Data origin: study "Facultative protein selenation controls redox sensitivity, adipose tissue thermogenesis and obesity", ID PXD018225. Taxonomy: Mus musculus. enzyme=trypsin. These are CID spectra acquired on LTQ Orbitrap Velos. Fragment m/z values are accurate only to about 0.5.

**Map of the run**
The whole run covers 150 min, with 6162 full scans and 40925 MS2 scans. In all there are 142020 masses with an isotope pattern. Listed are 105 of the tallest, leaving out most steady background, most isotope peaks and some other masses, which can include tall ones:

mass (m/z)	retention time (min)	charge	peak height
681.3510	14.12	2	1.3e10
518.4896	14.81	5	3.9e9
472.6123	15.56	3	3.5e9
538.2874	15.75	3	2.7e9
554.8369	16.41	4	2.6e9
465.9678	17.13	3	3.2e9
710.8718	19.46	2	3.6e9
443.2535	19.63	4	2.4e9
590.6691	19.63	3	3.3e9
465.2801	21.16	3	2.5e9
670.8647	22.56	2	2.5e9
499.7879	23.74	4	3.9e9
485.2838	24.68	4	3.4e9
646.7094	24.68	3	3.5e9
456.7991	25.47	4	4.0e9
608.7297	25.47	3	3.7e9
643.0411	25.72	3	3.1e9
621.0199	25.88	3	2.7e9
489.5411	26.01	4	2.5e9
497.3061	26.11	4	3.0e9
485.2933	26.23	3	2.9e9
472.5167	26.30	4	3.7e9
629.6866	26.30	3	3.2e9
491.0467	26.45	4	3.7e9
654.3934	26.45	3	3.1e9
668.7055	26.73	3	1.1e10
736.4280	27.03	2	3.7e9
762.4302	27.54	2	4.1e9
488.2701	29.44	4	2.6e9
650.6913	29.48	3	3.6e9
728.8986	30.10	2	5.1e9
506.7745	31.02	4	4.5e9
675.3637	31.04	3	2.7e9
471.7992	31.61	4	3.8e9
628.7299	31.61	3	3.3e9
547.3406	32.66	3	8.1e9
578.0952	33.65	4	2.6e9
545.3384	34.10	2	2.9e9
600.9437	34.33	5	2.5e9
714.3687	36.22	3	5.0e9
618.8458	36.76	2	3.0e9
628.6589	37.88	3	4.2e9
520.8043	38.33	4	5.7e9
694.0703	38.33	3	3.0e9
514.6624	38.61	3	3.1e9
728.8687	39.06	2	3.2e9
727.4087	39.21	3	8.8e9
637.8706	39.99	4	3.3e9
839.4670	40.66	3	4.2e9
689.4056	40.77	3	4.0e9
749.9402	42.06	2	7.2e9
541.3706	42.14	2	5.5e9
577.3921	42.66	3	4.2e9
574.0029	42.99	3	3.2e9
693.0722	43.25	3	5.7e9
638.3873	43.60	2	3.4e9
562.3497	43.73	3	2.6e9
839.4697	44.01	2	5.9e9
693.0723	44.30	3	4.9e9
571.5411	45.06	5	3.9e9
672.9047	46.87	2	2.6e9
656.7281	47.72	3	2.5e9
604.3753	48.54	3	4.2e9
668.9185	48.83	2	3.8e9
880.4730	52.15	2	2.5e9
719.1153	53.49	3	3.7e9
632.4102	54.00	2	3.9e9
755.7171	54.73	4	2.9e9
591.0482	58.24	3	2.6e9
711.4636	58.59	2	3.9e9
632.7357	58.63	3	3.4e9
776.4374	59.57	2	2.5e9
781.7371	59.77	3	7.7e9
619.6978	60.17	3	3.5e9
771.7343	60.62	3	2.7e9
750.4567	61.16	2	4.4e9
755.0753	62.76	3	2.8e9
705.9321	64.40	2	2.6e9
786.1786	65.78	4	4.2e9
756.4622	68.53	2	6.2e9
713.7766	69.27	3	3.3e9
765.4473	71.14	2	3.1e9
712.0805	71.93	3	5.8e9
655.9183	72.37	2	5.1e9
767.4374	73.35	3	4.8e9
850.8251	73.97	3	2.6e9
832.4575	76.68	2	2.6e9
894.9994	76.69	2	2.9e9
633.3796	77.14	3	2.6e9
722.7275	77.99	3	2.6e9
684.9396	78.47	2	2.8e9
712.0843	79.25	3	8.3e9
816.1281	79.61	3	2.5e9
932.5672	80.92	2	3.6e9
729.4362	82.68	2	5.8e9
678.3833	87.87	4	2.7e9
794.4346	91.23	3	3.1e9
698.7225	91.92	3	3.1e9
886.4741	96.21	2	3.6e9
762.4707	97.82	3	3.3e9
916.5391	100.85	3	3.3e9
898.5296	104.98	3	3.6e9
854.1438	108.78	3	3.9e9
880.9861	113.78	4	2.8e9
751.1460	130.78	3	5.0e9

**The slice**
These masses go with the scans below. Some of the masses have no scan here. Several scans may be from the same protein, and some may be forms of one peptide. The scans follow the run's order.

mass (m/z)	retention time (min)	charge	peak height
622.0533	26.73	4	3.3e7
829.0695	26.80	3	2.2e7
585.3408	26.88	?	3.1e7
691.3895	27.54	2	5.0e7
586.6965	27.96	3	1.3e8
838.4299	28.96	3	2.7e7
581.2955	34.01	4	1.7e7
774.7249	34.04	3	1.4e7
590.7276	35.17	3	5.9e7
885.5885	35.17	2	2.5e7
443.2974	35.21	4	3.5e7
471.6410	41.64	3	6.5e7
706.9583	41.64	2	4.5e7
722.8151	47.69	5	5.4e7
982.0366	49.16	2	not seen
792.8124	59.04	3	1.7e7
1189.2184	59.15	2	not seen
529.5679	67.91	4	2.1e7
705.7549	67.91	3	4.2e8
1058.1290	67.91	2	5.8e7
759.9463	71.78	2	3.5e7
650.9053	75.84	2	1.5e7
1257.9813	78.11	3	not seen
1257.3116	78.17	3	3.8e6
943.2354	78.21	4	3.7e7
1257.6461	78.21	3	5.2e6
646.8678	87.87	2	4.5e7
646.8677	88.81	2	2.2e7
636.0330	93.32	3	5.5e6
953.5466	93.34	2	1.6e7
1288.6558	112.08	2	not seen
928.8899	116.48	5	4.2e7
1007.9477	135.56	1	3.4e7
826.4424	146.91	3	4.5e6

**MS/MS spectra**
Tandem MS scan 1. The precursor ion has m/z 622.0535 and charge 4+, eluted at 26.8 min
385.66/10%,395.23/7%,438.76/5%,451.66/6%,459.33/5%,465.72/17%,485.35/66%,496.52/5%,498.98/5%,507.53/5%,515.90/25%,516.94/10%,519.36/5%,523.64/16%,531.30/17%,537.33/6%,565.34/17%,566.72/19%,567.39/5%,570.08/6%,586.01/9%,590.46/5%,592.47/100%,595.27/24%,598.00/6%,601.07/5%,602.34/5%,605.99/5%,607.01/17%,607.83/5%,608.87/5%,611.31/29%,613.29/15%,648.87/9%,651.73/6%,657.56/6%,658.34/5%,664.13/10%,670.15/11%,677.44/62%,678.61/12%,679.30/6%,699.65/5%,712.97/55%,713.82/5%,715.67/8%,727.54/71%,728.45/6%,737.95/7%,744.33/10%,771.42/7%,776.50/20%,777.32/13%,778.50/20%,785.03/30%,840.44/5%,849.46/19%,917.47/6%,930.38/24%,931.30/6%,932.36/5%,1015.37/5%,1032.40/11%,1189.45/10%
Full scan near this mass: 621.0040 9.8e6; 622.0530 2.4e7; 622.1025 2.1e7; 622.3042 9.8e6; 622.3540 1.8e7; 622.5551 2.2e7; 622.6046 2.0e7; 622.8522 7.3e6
Marked peaks:
m/z 592.47: y12^2+
m/z 677.44: y14^2+
m/z 712.97: y15^2+
m/z 930.38: b6
m/z 778.50: y16^2+
m/z 1189.45: b9
m/z 744.33: b5
m/z 648.87: y13^2+
m/z 931.30: b6 isotope
ID: [TMT6plex]-GTC[Nethylmaleimide]AGWMAGIPGHPGHNGTPGR, probability 90%
Protein: Adiponectin (Adipoq, Q60994)

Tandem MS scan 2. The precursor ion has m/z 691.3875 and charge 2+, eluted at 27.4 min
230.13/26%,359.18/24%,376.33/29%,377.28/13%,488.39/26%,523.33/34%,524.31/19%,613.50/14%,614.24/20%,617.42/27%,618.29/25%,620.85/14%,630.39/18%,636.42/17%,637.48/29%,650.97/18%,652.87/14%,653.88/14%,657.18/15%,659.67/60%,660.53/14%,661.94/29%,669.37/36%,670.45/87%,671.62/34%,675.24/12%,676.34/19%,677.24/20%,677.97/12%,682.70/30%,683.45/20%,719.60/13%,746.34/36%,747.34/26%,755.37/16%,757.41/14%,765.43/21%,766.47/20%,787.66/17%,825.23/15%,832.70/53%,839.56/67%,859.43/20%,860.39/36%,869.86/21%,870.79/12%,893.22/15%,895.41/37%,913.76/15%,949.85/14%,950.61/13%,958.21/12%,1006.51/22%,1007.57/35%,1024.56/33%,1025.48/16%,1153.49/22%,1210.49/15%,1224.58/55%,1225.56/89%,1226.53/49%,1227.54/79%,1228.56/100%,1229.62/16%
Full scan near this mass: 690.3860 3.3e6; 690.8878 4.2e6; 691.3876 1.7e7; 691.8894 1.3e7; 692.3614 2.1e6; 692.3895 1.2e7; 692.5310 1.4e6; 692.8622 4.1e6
Marked peaks:
m/z 746.34: b4
m/z 523.33: y2
m/z 682.70: prec-H2O^2+
m/z 376.33: y1
m/z 617.42: b3
m/z 488.39: b2
m/z 359.18: b1
m/z 1006.51: b6
m/z 765.43: y4
m/z 859.43: b5
m/z 636.42: y3
ID: [TMT6plex]-EEEELFK[TMT6plex], probability 90%
Protein: Acyl-coenzyme A thioesterase 9, mitochondrial (Acot9, Q9R0X4)

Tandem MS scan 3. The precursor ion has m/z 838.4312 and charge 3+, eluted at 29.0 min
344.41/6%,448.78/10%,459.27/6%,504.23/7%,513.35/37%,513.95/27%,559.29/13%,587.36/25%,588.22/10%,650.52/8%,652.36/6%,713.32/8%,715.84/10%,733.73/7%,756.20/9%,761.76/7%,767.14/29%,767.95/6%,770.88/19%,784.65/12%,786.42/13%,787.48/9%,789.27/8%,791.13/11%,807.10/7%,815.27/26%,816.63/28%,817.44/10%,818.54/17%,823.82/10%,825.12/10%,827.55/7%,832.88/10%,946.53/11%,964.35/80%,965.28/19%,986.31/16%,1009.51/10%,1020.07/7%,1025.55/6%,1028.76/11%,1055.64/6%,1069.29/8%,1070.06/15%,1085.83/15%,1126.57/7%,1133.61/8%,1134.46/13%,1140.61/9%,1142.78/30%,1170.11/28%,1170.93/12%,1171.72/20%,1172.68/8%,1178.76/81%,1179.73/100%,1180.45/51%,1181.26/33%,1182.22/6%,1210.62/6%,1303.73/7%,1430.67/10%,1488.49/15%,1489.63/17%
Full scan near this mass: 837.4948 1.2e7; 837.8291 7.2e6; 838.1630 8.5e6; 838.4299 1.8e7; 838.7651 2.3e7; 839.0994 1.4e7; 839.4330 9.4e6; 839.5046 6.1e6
Marked peaks:
m/z 964.35: y11^2+
m/z 513.35: y4^2+
m/z 815.27: b5
m/z 587.36: b3
m/z 1489.63: b10 isotope
m/z 1488.49: b10
m/z 1085.83: y13^2+
m/z 559.29: a3
m/z 784.65: y8^2+
m/z 1028.76: y12^2+
m/z 946.53: b6
m/z 588.22: b3 isotope
m/z 448.78: y3^2+
m/z 1140.61: y5
m/z 1069.29: b13^2+
m/z 1303.73: y6
m/z 652.36: y6^2+
m/z 1210.62: b8
m/z 1025.55: y4
ID: [TMT6plex]-NNEPMMYTYDEYK[TMT6plex]K[TMT6plex], probability 99%
Protein: Collagen alpha-1(VIII) chain (Col8a1, Q00780)

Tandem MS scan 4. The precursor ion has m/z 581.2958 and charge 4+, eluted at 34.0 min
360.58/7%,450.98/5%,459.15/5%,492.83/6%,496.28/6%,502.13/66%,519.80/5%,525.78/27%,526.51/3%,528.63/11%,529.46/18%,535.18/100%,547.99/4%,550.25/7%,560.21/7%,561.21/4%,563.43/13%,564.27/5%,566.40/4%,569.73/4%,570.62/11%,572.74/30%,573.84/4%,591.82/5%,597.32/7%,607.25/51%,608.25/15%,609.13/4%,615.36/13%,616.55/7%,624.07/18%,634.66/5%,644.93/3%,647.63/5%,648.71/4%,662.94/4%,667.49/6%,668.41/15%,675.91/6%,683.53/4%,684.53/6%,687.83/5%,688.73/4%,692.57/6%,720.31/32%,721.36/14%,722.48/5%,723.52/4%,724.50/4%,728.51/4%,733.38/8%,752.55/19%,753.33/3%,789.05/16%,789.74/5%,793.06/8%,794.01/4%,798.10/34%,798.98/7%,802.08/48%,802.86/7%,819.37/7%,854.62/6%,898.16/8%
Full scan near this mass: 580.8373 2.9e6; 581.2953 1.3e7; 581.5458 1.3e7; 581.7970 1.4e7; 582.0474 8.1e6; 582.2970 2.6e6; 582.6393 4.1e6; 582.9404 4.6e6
Marked peaks:
m/z 535.18: b12^3+
m/z 502.13: b11^3+
m/z 607.25: y4
m/z 802.08: b12^2+
m/z 798.10: y12^2+
m/z 720.31: y5
m/z 572.74: b13^3+
m/z 752.55: b11^2+
m/z 624.07: b9^2+
m/z 789.05: y12-H2O^2+
m/z 608.25: y4 isotope
m/z 721.36: y5 isotope
m/z 615.36: b4
m/z 819.37: y6
m/z 597.32: b4-H2O
m/z 550.25: y3
m/z 728.51: b5
ID: [TMT6plex]-VAQSIEDHHQEVIGFC[Nethylmaleimide]R, probability 99%
Protein: Constitutive coactivator of PPAR-gamma-like protein 1 (FAM120A, Q6A0A9)

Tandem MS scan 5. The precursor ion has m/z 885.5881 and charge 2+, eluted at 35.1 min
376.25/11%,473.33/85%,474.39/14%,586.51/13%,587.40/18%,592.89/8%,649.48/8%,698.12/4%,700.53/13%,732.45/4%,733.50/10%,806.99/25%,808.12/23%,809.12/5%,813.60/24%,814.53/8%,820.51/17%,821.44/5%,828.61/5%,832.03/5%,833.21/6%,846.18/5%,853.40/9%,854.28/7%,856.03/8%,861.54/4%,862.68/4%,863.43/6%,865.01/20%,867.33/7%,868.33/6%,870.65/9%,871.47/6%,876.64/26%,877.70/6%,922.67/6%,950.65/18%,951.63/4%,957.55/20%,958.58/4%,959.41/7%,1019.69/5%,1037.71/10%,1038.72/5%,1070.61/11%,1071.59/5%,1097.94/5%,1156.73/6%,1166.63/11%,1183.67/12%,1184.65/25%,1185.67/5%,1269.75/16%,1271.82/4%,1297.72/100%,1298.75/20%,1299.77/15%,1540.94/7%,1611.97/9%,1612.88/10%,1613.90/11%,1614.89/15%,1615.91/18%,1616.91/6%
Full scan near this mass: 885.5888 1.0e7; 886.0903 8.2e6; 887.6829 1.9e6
Marked peaks:
m/z 1297.72: b7
m/z 473.33: y2
m/z 876.64: prec-H2O^2+
m/z 1184.65: b6
m/z 813.60: b3
m/z 957.55: y6
m/z 1298.75: b7 isotope
m/z 950.65: b4
m/z 587.40: b1
m/z 820.51: y5
m/z 474.39: y2 isotope
m/z 586.51: y3
m/z 700.53: b2
m/z 1183.67: y8
m/z 1070.61: y7
m/z 1166.63: b6-H2O or y8-NH3
m/z 376.25: y1
m/z 1037.71: b5
m/z 733.50: y4
m/z 649.48: b7^2+
m/z 814.53: b3 isotope
m/z 1156.73: a6
m/z 922.67: a4
m/z 821.44: y5 isotope
m/z 1071.59: y7 isotope
m/z 1019.69: b5-H2O
m/z 1038.72: b5 isotope
m/z 1185.67: b6 isotope
m/z 958.58: y6 isotope
m/z 951.63: b4 isotope
ID: [TMT6plex]-K[TMT6plex]LLHSFLPK[TMT6plex], probability 99%
Protein: Acyl-coenzyme A thioesterase 9, mitochondrial (Acot9, Q9R0X4) (or a close relative)

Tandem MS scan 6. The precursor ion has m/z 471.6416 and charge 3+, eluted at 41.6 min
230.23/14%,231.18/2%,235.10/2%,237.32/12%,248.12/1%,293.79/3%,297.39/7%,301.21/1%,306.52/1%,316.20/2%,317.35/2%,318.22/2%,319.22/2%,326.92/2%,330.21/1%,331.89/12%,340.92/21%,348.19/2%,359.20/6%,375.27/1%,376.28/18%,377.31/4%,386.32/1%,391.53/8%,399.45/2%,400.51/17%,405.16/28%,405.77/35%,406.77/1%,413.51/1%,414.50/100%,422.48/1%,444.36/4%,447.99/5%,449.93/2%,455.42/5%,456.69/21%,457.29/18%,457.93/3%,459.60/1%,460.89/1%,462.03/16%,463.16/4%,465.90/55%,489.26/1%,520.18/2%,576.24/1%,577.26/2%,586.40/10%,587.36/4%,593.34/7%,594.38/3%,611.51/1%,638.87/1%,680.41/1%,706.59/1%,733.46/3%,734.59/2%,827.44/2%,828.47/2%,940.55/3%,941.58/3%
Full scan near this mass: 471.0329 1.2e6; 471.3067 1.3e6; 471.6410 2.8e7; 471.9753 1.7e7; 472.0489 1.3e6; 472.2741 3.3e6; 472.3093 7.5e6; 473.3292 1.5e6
Against scan 5, the neutral mass is about 357.26 Da lighter. The peaks in common include scan 5's y1, y3 and y4. Shifted by that mass: that scan's b4 to 593.34 (b3 here), b7 to 940.55 (b6 here).
Marked peaks:
m/z 414.50: b5^2+
m/z 465.90: prec-H2O^3+
m/z 405.16: b5-H2O^2+
m/z 340.92: b4^2+
m/z 376.28: y1
m/z 462.03: b6-H2O^2+
m/z 237.32: y2^2+
m/z 331.89: b4-H2O^2+
m/z 586.40: y3
m/z 297.39: b3^2+
m/z 593.34: b3
m/z 455.42: y2-H2O
m/z 587.36: y3 isotope
m/z 377.31: y1 isotope
m/z 594.38: b3 isotope
m/z 293.79: y3^2+
m/z 733.46: y4
m/z 940.55: b6
ID: [TMT6plex]-LLHSFLPK[TMT6plex], probability 99%
Protein: Acyl-coenzyme A thioesterase 9, mitochondrial (Acot9, Q9R0X4) (or a close relative)

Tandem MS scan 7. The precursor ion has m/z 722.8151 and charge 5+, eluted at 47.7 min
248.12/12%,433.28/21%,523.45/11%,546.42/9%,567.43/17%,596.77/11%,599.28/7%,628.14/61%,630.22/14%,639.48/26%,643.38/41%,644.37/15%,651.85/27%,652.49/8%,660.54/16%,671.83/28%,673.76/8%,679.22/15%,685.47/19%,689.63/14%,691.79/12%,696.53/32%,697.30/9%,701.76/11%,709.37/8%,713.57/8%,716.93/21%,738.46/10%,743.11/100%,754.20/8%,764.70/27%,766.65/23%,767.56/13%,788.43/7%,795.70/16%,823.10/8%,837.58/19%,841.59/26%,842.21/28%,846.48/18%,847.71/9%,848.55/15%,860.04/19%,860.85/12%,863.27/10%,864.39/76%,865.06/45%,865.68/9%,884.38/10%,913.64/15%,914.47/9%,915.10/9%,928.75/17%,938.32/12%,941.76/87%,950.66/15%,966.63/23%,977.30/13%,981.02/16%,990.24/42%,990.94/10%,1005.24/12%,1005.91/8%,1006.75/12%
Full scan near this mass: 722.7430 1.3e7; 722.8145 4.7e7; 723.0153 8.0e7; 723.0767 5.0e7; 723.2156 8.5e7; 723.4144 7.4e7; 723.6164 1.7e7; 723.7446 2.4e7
Marked peaks: none
ID: no reliable match

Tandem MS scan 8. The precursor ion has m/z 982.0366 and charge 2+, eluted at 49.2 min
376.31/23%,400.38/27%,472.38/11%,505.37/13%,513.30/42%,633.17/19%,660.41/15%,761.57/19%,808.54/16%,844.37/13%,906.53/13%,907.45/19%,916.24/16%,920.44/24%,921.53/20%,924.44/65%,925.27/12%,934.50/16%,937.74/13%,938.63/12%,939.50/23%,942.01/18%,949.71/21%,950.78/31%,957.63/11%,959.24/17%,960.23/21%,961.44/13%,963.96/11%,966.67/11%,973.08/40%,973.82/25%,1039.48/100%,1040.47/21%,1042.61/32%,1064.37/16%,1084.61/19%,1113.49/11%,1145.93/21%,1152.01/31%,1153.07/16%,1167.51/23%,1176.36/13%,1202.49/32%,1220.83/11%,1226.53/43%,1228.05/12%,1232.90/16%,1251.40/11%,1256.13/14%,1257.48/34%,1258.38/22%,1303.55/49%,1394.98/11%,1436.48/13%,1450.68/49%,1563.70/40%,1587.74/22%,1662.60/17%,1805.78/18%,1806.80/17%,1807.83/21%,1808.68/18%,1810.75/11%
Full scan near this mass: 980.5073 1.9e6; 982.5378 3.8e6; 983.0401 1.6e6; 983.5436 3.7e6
Marked peaks:
m/z 1039.48: y6
m/z 924.44: y5 or b6
m/z 1303.55: y8
m/z 1450.68: y9
m/z 513.30: b3
m/z 1563.70: y10
m/z 973.08: prec-H2O^2+
m/z 1202.49: y7
m/z 376.31: y1
m/z 1167.51: b8
m/z 1587.74: b11
m/z 1040.47: y6 isotope
m/z 761.57: b5
m/z 907.45: y5-NH3
m/z 633.17: y3
m/z 660.41: b4
m/z 505.37: y2
ID: [TMT6plex]-AVLFTYDQYQEK[TMT6plex], probability 99%
Protein: Adiponectin (Adipoq, Q60994)

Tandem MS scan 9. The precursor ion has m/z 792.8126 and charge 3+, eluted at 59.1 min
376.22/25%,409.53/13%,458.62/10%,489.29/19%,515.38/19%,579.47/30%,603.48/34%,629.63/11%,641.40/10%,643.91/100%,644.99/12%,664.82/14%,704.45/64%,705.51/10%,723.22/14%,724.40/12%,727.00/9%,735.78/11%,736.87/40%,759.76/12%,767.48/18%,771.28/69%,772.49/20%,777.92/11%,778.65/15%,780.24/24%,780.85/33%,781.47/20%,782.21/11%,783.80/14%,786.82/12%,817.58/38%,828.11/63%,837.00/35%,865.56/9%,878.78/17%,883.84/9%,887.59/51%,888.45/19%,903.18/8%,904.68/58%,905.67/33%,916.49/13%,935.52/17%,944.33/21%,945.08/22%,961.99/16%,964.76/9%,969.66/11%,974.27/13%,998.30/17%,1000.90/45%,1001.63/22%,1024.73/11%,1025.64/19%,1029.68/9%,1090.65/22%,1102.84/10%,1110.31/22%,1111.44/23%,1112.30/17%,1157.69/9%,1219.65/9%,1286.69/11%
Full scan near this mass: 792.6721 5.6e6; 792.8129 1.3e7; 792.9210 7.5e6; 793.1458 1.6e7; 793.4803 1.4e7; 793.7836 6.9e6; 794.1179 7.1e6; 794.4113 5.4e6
Marked peaks:
m/z 643.91: b7^2+
m/z 704.45: y4
m/z 828.11: b10-H2O^2+
m/z 904.68: y6
m/z 887.59: b11^2+
m/z 1000.90: b13^2+
m/z 736.87: b8^2+
m/z 817.58: y5 or b3
m/z 837.00: b10^2+
m/z 603.48: y3
m/z 780.85: y11^2+ or b9^2+
m/z 905.67: y6 isotope
m/z 579.47: b6^2+
m/z 376.22: y1
m/z 1090.65: y7
m/z 515.38: b5^2+
m/z 489.29: y2
m/z 935.52: b12-H2O^2+
m/z 409.53: b3^2+ or y5^2+
m/z 705.51: y4 isotope
m/z 1219.65: y8
m/z 1029.68: b5
m/z 1157.69: b6
ID: [TMT6plex]-TK[TMT6plex]EVIQEWSLTNIK[TMT6plex], probability 99%
Protein: Talin-1 (Tln1, P26039)

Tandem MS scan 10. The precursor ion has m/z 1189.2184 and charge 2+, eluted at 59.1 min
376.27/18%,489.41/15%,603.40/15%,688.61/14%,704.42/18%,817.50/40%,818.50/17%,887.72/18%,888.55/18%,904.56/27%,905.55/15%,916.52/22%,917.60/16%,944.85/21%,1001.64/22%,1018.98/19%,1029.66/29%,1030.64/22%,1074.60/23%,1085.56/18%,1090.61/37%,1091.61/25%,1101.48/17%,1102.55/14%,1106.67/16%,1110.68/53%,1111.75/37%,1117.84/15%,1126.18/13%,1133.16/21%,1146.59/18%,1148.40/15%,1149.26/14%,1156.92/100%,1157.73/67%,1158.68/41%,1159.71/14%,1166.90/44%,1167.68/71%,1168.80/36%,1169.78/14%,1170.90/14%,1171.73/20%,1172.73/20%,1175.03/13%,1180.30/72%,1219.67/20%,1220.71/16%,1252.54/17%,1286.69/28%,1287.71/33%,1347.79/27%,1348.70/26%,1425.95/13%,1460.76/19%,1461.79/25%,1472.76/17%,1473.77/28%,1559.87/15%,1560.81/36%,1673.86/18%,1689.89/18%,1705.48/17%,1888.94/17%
Marked peaks:
m/z 817.50: y5 or b3
m/z 1090.61: y7
m/z 1029.66: b5
m/z 1286.69: b7
m/z 1347.79: y9
m/z 904.56: y6
m/z 1348.70: y9 isotope
m/z 1091.61: y7 isotope
m/z 1001.64: a5
m/z 1030.64: b5 isotope
m/z 916.52: b4
m/z 1219.67: y8
m/z 1460.76: y10
m/z 704.42: y4
m/z 376.27: y1
m/z 1472.76: b8
m/z 917.60: b4 isotope
m/z 1220.71: y8 isotope
m/z 905.55: y6 isotope
m/z 489.41: y2
m/z 1559.87: y11 or b9
m/z 603.40: y3
m/z 688.61: b2
ID: [TMT6plex]-TK[TMT6plex]EVIQEWSLTNIK[TMT6plex] picked at isotope +1, probability 55%; or [TMT6plex]-TK[TMT6plex]EVIQEWSLTN[Deamidated]IK[TMT6plex], probability 40%
Either deamidation, or the instrument picked a heavier isotope.
Protein: Talin-1 (Tln1, P26039)

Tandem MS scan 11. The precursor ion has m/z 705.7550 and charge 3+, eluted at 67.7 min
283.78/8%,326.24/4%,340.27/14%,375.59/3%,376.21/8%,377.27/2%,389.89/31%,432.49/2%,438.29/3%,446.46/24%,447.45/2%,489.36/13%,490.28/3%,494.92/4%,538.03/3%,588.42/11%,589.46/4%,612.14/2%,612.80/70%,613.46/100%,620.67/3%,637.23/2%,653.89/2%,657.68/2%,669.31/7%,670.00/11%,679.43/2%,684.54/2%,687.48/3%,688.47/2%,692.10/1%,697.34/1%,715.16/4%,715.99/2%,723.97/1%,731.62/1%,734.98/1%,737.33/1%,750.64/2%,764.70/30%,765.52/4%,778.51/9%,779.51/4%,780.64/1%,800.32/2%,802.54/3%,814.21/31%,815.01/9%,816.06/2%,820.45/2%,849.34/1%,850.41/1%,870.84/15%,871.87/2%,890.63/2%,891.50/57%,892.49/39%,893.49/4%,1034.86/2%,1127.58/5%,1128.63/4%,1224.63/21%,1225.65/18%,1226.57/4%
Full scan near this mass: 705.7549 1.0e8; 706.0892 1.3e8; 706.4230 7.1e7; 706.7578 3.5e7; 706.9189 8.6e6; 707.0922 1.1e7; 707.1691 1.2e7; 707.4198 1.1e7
Marked peaks:
m/z 612.80: y8^2+
m/z 891.50: b6
m/z 892.49: b6 isotope
m/z 389.89: b5^2+
m/z 814.21: b12^2+
m/z 764.70: b11^2+
m/z 446.46: b6^2+
m/z 1224.63: y8
m/z 1225.65: y8 isotope
m/z 870.84: b13^2+
m/z 340.27: b4^2+
m/z 489.36: y2
m/z 588.42: y3
m/z 778.51: b5
m/z 376.21: y1
m/z 283.78: b3^2+
m/z 669.31: y9^2+
m/z 1127.58: y7
m/z 779.51: b5 isotope
m/z 589.46: y3 isotope
m/z 494.92: b7^2+
m/z 1128.63: y7 isotope
m/z 490.28: y2 isotope
m/z 687.48: y4
m/z 802.54: y5
m/z 438.29: b2
m/z 679.43: b4
m/z 377.27: y1 isotope
ID: [TMT6plex]-AHQLVLPPC[Nethylmaleimide]DVVIK[TMT6plex], probability 99%
Protein: Constitutive coactivator of PPAR-gamma-like protein 1 (FAM120A, Q6A0A9) (or a close relative)

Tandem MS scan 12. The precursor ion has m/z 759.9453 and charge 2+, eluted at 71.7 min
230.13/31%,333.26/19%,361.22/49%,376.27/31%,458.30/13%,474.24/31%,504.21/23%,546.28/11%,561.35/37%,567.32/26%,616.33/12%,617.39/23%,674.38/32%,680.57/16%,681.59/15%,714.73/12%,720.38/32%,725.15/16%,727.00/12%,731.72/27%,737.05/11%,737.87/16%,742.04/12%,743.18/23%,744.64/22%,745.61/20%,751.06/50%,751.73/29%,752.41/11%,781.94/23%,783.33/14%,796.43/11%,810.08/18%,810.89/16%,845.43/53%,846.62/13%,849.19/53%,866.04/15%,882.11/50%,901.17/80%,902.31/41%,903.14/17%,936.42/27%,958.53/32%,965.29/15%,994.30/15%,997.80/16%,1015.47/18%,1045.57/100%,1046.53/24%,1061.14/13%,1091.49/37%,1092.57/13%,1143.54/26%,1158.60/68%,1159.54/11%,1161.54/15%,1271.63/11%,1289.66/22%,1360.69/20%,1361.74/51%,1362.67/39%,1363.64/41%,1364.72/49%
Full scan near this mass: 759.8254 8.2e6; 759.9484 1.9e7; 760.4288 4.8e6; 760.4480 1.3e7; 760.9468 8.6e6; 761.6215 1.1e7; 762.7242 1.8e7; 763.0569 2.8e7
Marked peaks:
m/z 1045.57: y6
m/z 1158.60: y7
m/z 845.43: y4
m/z 751.06: prec-H2O^2+
m/z 361.22: b1
m/z 561.35: b3
m/z 674.38: b4
m/z 958.53: y5
m/z 474.24: b2
m/z 376.27: y1
m/z 1143.54: b7
m/z 1046.53: y6 isotope
m/z 617.39: y3
m/z 504.21: y2
m/z 333.26: a1
m/z 1015.47: b6
m/z 846.62: y4 isotope
m/z 1159.54: y7 isotope
ID: [TMT6plex]-MISLC[Nethylmaleimide]LQK[TMT6plex], probability 99%
Protein: Serine/threonine-protein kinase OSR1 (Oxsr1, Q6P9R2)

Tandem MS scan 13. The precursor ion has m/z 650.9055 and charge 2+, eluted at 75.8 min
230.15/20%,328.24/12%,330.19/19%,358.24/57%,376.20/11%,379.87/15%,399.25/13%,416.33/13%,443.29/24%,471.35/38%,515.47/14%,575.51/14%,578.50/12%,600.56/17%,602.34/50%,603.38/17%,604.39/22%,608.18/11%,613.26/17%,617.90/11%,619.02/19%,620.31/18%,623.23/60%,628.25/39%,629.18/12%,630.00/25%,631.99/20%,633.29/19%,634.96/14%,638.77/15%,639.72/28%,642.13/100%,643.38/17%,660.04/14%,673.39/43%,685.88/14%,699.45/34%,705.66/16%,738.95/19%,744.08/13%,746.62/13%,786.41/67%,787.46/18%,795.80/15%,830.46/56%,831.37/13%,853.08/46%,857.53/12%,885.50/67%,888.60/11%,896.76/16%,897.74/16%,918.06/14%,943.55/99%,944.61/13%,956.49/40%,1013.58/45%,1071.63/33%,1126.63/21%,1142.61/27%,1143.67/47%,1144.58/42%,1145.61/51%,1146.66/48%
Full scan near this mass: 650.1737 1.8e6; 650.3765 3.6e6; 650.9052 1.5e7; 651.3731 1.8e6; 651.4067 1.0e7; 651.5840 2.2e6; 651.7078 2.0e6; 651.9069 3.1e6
Marked peaks:
m/z 642.13: prec-H2O^2+
m/z 943.55: y9
m/z 786.41: b5
m/z 885.50: b6
m/z 358.24: b1
m/z 830.46: y8
m/z 602.34: b3
m/z 1013.58: b8
m/z 673.39: b4
m/z 956.49: b7
m/z 628.25: y6
m/z 471.35: b2
m/z 699.45: y7
m/z 443.29: a2
m/z 1126.63: b9
m/z 330.19: a1
m/z 787.46: b5 isotope
m/z 603.38: b3 isotope
m/z 416.33: y4
m/z 399.25: y4-NH3
m/z 944.61: y9 isotope
m/z 831.37: y8 isotope
m/z 629.18: y6 isotope
m/z 857.53: a6
ID: [TMT6plex]-QLMALVAGLR, probability 99%
Protein: Peroxisomal ATPase PEX1 (Pex1, Q5BL07)

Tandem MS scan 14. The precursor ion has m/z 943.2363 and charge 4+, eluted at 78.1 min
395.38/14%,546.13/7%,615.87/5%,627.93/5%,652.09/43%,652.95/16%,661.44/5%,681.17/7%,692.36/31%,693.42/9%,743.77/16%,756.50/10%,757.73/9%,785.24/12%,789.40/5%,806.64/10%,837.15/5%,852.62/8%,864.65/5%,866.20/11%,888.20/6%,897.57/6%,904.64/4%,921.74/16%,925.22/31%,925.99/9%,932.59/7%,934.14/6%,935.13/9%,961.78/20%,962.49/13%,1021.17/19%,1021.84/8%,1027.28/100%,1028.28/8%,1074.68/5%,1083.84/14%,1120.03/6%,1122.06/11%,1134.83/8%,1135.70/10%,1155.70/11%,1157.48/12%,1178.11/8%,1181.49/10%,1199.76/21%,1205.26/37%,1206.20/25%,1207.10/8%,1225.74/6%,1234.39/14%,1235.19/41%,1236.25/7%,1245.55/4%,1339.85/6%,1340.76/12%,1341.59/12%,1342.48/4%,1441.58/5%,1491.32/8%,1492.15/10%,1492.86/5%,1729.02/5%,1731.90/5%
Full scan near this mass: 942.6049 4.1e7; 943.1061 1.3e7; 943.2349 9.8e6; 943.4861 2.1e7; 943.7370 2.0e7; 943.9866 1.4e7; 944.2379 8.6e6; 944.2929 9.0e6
Marked peaks:
m/z 1027.28: y23^3+
m/z 652.09: b9^2+
m/z 925.22: y13^2+
m/z 692.36: b4
m/z 961.78: b14^2+
m/z 395.38: y4^2+
m/z 1083.84: b16^2+
m/z 1234.39: y18^2+
m/z 1157.48: y26^3+
m/z 1340.76: y9 or y20^2+
m/z 693.42: b4 isotope
m/z 1491.32: b23^2+
m/z 1178.11: y17^2+
m/z 546.13: b7^2+
m/z 1225.74: y18-H2O^2+
m/z 1074.68: b16-H2O^2+
m/z 789.40: y4
m/z 1441.58: y10
m/z 904.64: y5
ID: [TMT6plex]-AIYDIERPDLITYEPFYTSGYEDK[TMT6plex]QER, probability 99%
Protein: Actin-binding LIM protein 1 (Ablim1, Q8K4G5)

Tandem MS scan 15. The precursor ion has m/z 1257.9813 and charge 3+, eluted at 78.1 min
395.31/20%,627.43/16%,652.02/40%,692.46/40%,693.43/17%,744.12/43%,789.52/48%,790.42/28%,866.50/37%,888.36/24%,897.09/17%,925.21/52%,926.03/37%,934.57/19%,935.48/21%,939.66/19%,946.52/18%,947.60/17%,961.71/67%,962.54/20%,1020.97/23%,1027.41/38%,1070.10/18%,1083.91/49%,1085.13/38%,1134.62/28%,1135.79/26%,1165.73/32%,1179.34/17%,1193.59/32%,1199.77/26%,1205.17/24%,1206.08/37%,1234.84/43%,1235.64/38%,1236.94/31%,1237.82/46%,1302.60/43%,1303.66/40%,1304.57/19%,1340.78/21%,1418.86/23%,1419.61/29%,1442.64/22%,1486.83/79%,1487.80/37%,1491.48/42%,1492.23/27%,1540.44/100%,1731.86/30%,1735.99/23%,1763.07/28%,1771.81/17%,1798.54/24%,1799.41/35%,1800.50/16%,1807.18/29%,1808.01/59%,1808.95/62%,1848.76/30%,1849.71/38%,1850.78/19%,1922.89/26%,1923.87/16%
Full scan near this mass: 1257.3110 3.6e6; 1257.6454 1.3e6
Marked peaks:
m/z 961.71: b14^2+
m/z 925.21: y13^2+
m/z 1083.91: b16^2+
m/z 789.52: y4
m/z 1302.60: b9
m/z 1234.84: y18^2+
m/z 1491.48: b23^2+
m/z 652.02: b9^2+
m/z 692.46: b4
m/z 1303.66: b9 isotope
m/z 1849.71: y13 isotope
m/z 1848.76: y13
m/z 790.42: y4 isotope
m/z 1798.54: b26^2+
m/z 1418.86: y21^2+
m/z 1340.78: y9 or y20^2+
m/z 395.31: y4^2+
m/z 934.57: b6
m/z 946.52: y21^3+
m/z 693.43: b4 isotope
m/z 897.09: b13^2+
m/z 627.43: y8^2+
ID: [TMT6plex]-AIYDIERPDLITYEPFYTSGYEDK[TMT6plex]QER picked at isotope +2, probability 90%
Protein: Actin-binding LIM protein 1 (Ablim1, Q8K4G5)

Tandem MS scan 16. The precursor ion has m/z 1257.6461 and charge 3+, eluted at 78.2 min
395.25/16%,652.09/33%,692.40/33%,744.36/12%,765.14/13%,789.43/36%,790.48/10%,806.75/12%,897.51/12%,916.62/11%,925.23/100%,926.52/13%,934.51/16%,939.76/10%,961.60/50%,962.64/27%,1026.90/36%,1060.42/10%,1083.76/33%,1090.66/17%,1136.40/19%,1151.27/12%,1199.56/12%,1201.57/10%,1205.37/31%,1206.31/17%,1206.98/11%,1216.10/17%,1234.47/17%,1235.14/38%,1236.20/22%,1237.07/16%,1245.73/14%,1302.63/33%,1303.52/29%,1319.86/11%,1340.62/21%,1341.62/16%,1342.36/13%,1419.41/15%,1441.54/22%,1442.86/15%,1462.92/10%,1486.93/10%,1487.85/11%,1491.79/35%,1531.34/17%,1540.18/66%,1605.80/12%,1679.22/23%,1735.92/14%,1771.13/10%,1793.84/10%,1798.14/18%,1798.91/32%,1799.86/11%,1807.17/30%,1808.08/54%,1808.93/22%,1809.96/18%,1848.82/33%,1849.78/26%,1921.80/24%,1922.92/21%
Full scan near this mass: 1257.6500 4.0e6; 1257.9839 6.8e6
Marked peaks:
m/z 925.23: y13^2+
m/z 1540.18: y23^2+
m/z 961.60: b14^2+
m/z 789.43: y4
m/z 1026.90: y23^3+
m/z 692.40: b4
m/z 1302.63: b9
m/z 1848.82: y13
m/z 1083.76: b16^2+
m/z 652.09: b9^2+
m/z 1303.52: b9 isotope
m/z 1849.78: y13 isotope
m/z 1679.22: y25^2+
m/z 1441.54: y10
m/z 1340.62: y9
m/z 1798.14: b26^2+
m/z 1216.10: b18^2+
m/z 1090.66: b7
m/z 1234.47: y18^2+
m/z 1341.62: y9 isotope
m/z 395.25: y4^2+
m/z 934.51: b6
m/z 765.14: b11^2+
m/z 1199.56: b26^3+
m/z 790.48: y4 isotope
ID: [TMT6plex]-AIYDIERPDLITYEPFYTSGYEDK[TMT6plex]QER picked at isotope +1, probability 65%; or [TMT6plex]-AIYDIERPDLITYEPFYTSGYEDK[TMT6plex]Q[Deamidated]ER, probability 20%
Either deamidation, or the instrument picked a heavier isotope.
Protein: Actin-binding LIM protein 1 (Ablim1, Q8K4G5)

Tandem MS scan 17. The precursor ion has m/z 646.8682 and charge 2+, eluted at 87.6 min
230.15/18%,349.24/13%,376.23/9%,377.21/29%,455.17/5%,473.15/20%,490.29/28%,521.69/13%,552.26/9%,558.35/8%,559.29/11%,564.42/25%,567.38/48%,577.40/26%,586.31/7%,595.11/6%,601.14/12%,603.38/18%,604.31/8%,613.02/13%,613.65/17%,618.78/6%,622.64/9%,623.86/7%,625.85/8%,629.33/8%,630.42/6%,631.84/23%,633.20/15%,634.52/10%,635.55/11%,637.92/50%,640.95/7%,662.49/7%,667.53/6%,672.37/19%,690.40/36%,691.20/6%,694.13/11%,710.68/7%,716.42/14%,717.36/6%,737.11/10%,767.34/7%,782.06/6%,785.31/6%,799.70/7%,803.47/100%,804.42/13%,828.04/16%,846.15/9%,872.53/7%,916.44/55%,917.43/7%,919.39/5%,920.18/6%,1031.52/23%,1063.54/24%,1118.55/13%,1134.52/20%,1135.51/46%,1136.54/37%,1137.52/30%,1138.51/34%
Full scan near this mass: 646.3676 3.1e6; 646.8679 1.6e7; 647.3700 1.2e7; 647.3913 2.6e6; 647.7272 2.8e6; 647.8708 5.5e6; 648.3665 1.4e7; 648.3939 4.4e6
Marked peaks:
m/z 803.47: y6 or b5
m/z 916.44: y7
m/z 637.92: prec-H2O^2+
m/z 690.40: b4
m/z 377.21: b1
m/z 490.29: b2
m/z 577.40: b3
m/z 1031.52: b6
m/z 473.15: y3-NH3
m/z 672.37: b4-H2O
m/z 603.38: y4
m/z 716.42: y5
m/z 1118.55: b7
m/z 349.24: a1
m/z 559.29: b3-H2O
m/z 604.31: y4 isotope
m/z 586.31: y4-NH3
m/z 917.43: y7 isotope
m/z 662.49: a4
m/z 717.36: y5 isotope
m/z 785.31: y6-H2O
ID: [TMT6plex]-FLSILC[Nethylmaleimide]SR, probability 99%
Protein: Annexin A4 (Anxa4, P97429)

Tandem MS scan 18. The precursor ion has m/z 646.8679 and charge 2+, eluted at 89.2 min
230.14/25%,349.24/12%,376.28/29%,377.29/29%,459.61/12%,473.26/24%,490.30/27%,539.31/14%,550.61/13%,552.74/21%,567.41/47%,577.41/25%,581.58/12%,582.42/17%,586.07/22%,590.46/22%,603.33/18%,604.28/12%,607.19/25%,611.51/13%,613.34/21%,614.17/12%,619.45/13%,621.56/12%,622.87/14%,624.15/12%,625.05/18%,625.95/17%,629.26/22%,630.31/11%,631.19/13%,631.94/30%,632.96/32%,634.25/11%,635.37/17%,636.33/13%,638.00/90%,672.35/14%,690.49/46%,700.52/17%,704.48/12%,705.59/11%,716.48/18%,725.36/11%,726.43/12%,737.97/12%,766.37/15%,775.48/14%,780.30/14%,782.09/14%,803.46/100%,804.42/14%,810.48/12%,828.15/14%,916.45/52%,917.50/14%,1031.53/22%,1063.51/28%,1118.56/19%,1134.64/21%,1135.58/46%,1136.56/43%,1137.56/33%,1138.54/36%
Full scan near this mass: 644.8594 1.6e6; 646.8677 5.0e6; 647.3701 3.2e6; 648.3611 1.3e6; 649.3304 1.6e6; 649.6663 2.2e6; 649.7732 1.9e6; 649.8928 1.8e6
The same precursor as scan 17, but 2 min later. Shared peaks include that scan's b1, b3, b4, b6, b7, y4, y5 and y7.
Marked peaks:
m/z 803.46: y6
m/z 638.00: prec-H2O^2+
m/z 916.45: y7
m/z 690.49: b4
m/z 377.29: b1
m/z 490.30: y3 or b2
m/z 577.41: b3
m/z 473.26: y3-NH3
m/z 1031.53: b6
m/z 1118.56: b7
m/z 603.33: y4
m/z 716.48: y5
m/z 804.42: y6 isotope
m/z 917.50: y7 isotope
m/z 349.24: a1
ID: [TMT6plex]-FLSILC[Nethylmaleimide]SR, probability 99%
Protein: Annexin A4 (Anxa4, P97429)

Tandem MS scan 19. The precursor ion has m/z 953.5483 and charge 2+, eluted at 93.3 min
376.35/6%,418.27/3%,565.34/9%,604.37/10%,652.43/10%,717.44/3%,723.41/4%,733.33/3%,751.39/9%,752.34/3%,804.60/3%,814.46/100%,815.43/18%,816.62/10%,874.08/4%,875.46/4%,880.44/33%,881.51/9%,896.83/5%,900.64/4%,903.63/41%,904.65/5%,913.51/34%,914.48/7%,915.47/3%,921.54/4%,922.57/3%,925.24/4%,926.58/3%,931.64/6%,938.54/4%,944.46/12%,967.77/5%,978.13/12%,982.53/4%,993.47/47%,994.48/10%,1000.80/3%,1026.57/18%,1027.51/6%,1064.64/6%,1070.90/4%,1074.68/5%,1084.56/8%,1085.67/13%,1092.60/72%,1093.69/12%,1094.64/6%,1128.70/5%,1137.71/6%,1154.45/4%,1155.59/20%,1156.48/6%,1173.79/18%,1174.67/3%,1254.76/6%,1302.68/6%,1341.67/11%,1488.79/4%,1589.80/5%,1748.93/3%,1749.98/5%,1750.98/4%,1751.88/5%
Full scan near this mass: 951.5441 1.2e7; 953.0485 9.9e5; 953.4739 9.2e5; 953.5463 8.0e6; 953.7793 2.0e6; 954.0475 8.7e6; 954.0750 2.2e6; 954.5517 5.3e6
Marked peaks:
m/z 814.46: y4
m/z 1092.60: b8
m/z 993.47: b7
m/z 913.51: y5
m/z 880.44: b6
m/z 1155.59: y7
m/z 815.43: y4 isotope
m/z 1026.57: y6
m/z 1093.69: b8 isotope
m/z 944.46: prec-H2O^2+
m/z 1341.67: y9
m/z 994.48: b7 isotope
m/z 604.37: y2
m/z 652.43: b4
m/z 881.51: b6 isotope
m/z 565.34: b3
m/z 751.39: b5
m/z 914.48: y5 isotope
m/z 1302.68: b10
m/z 1064.64: a8
m/z 1137.71: y7-H2O
m/z 376.35: y1
m/z 1156.48: y7 isotope
m/z 1254.76: y8
m/z 1027.51: y6 isotope
m/z 1589.80: y11
m/z 1074.68: b8-H2O
m/z 1488.79: y10
m/z 723.41: a5
m/z 733.33: b5-H2O
m/z 717.44: y3
m/z 418.27: b2
m/z 752.34: b5 isotope
ID: [TMT6plex]-STFSVEIVPIC[Nethylmaleimide]K[TMT6plex], probability 99%
Protein: 60S ribosomal export protein NMD3 (Nmd3, Q99L48)

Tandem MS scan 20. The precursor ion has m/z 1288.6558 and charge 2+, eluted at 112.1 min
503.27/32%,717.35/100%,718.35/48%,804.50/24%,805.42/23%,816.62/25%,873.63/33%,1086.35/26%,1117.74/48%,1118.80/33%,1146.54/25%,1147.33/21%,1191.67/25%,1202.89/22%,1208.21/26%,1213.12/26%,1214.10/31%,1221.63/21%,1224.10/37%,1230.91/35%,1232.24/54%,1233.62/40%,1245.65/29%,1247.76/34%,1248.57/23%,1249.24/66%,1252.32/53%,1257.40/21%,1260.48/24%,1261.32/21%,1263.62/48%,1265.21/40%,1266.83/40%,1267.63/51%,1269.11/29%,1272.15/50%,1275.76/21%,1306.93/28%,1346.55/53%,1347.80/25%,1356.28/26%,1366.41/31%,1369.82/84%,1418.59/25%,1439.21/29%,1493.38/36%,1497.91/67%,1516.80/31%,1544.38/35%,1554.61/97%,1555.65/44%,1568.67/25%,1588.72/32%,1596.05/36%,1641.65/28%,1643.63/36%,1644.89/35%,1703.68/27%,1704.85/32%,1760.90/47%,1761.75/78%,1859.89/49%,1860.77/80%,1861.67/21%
Marked peaks:
m/z 717.35: b5
m/z 1346.55: y11
m/z 1859.89: y16
m/z 1117.74: b9
m/z 718.35: b5 isotope
m/z 1760.90: y15
m/z 873.63: b7
m/z 1118.80: b9 isotope
m/z 1704.85: y14 isotope
m/z 503.27: b3
m/z 1703.68: y14
m/z 816.62: b6
ID: [TMT6plex]-GTDVDVGPFLNSLVQEGEWER, probability 99%
Protein: GATOR2 complex protein MIOS (Mios, Q8VE19)

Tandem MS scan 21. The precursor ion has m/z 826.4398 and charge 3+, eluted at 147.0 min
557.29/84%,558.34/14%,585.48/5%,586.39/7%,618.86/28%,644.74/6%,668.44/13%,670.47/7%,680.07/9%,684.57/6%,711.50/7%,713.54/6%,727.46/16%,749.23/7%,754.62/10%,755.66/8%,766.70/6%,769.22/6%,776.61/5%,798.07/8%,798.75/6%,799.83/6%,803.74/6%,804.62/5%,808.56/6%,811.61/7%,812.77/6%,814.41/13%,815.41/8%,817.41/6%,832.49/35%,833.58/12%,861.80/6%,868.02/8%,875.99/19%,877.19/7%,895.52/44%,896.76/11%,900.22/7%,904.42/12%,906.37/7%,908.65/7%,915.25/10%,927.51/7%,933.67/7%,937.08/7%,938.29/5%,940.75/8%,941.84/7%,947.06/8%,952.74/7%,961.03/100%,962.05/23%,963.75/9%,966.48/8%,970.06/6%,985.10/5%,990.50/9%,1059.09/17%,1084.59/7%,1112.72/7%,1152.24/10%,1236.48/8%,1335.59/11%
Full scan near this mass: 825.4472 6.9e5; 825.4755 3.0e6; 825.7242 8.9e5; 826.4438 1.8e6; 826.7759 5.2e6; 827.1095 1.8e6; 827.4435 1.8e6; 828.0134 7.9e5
Marked peaks:
m/z 961.03: b16^2+
m/z 557.29: y4
m/z 895.52: b5 or b15-H2O^2+
m/z 832.49: b13^2+
m/z 618.86: b9^2+
m/z 875.99: b14^2+
m/z 1059.09: b18^2+
m/z 727.46: y6
m/z 558.34: y4 isotope
m/z 668.44: b10^2+
m/z 814.41: y7
m/z 904.42: b15^2+
m/z 1335.59: b10
m/z 1152.24: b19^2+
m/z 1236.48: b9
m/z 966.48: b6
m/z 815.41: y7 isotope
m/z 670.47: y5
m/z 927.51: y8
ID: [TMT6plex]-FMQQMAGNVVSQLSGLPVWR, probability 99%
Protein: Protein tweety homolog 2 (Ttyh2, Q3TH73)

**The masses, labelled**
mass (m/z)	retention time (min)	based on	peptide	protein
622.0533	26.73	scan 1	[TMT6plex]-GTC[Nethylmaleimide]AGWMAGIPGHPGHNGTPGR	Adipoq
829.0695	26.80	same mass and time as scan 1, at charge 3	[TMT6plex]-GTC[Nethylmaleimide]AGWMAGIPGHPGHNGTPGR	Adipoq
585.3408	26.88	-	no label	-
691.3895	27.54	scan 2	[TMT6plex]-EEEELFK[TMT6plex]	Acot9
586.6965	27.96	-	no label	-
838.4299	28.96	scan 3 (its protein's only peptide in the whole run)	[TMT6plex]-NNEPMMYTYDEYK[TMT6plex]K[TMT6plex]	Col8a1 (rests on one peptide)
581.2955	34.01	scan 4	[TMT6plex]-VAQSIEDHHQEVIGFC[Nethylmaleimide]R	FAM120A
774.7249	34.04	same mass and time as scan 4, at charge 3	[TMT6plex]-VAQSIEDHHQEVIGFC[Nethylmaleimide]R	FAM120A
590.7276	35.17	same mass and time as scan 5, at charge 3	[TMT6plex]-K[TMT6plex]LLHSFLPK[TMT6plex]	Acot9 (or a close relative)
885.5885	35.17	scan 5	[TMT6plex]-K[TMT6plex]LLHSFLPK[TMT6plex]	Acot9 (or a close relative)
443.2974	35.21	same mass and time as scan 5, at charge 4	[TMT6plex]-K[TMT6plex]LLHSFLPK[TMT6plex]	Acot9 (or a close relative)
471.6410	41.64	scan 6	[TMT6plex]-LLHSFLPK[TMT6plex]	Acot9 (or a close relative)
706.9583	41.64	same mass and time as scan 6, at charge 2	[TMT6plex]-LLHSFLPK[TMT6plex]	Acot9 (or a close relative)
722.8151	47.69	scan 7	no label	-
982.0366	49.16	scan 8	[TMT6plex]-AVLFTYDQYQEK[TMT6plex]	Adipoq
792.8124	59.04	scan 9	[TMT6plex]-TK[TMT6plex]EVIQEWSLTNIK[TMT6plex]	Tln1
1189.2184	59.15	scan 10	[TMT6plex]-TK[TMT6plex]EVIQEWSLTNIK[TMT6plex] picked at isotope +1 (uncertain)	Tln1
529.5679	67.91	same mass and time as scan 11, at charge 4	[TMT6plex]-AHQLVLPPC[Nethylmaleimide]DVVIK[TMT6plex]	FAM120A (or a close relative)
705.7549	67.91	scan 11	[TMT6plex]-AHQLVLPPC[Nethylmaleimide]DVVIK[TMT6plex]	FAM120A (or a close relative)
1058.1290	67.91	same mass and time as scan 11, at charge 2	[TMT6plex]-AHQLVLPPC[Nethylmaleimide]DVVIK[TMT6plex]	FAM120A (or a close relative)
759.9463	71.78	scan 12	[TMT6plex]-MISLC[Nethylmaleimide]LQK[TMT6plex]	Oxsr1
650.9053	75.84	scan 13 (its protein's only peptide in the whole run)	[TMT6plex]-QLMALVAGLR	Pex1 (rests on one peptide)
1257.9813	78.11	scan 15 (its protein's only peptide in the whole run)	[TMT6plex]-AIYDIERPDLITYEPFYTSGYEDK[TMT6plex]QER picked at isotope +2	Ablim1 (rests on one peptide)
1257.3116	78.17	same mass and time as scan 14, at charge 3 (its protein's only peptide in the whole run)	[TMT6plex]-AIYDIERPDLITYEPFYTSGYEDK[TMT6plex]QER	Ablim1 (rests on one peptide)
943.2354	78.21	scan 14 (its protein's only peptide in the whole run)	[TMT6plex]-AIYDIERPDLITYEPFYTSGYEDK[TMT6plex]QER	Ablim1 (rests on one peptide)
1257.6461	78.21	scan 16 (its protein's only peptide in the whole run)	[TMT6plex]-AIYDIERPDLITYEPFYTSGYEDK[TMT6plex]QER picked at isotope +1 (uncertain)	Ablim1 (rests on one peptide)
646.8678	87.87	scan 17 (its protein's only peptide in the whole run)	[TMT6plex]-FLSILC[Nethylmaleimide]SR	Anxa4 (rests on one peptide)
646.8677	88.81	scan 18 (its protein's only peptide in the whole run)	[TMT6plex]-FLSILC[Nethylmaleimide]SR	Anxa4 (rests on one peptide)
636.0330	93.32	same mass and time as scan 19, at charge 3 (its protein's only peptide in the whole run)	[TMT6plex]-STFSVEIVPIC[Nethylmaleimide]K[TMT6plex]	Nmd3 (rests on one peptide)
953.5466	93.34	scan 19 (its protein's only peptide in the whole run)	[TMT6plex]-STFSVEIVPIC[Nethylmaleimide]K[TMT6plex]	Nmd3 (rests on one peptide)
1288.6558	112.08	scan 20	[TMT6plex]-GTDVDVGPFLNSLVQEGEWER	Mios
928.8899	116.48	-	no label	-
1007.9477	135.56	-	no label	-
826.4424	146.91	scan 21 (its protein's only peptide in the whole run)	[TMT6plex]-FMQQMAGNVVSQLSGLPVWR	Ttyh2 (rests on one peptide)

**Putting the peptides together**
- Scans 1 and 8: 2 peptides of Adiponectin (Adipoq, Q60994). These scans cover residues 37-58 and 184-195 of its 247 residues.
- Scans 2, 5 and 6: 3 peptides of Acyl-coenzyme A thioesterase 9, mitochondrial (Acot9, Q9R0X4). These scans cover residues 64-72 and 225-231 of its 439 residues. 2 of the peptides could also come from a close relative.
- Scans 4 and 11: 2 peptides of Constitutive coactivator of PPAR-gamma-like protein 1 (FAM120A, Q6A0A9). These scans cover residues 159-175 and 271-284 of its 1112 residues. 1 of the peptides could also come from a close relative.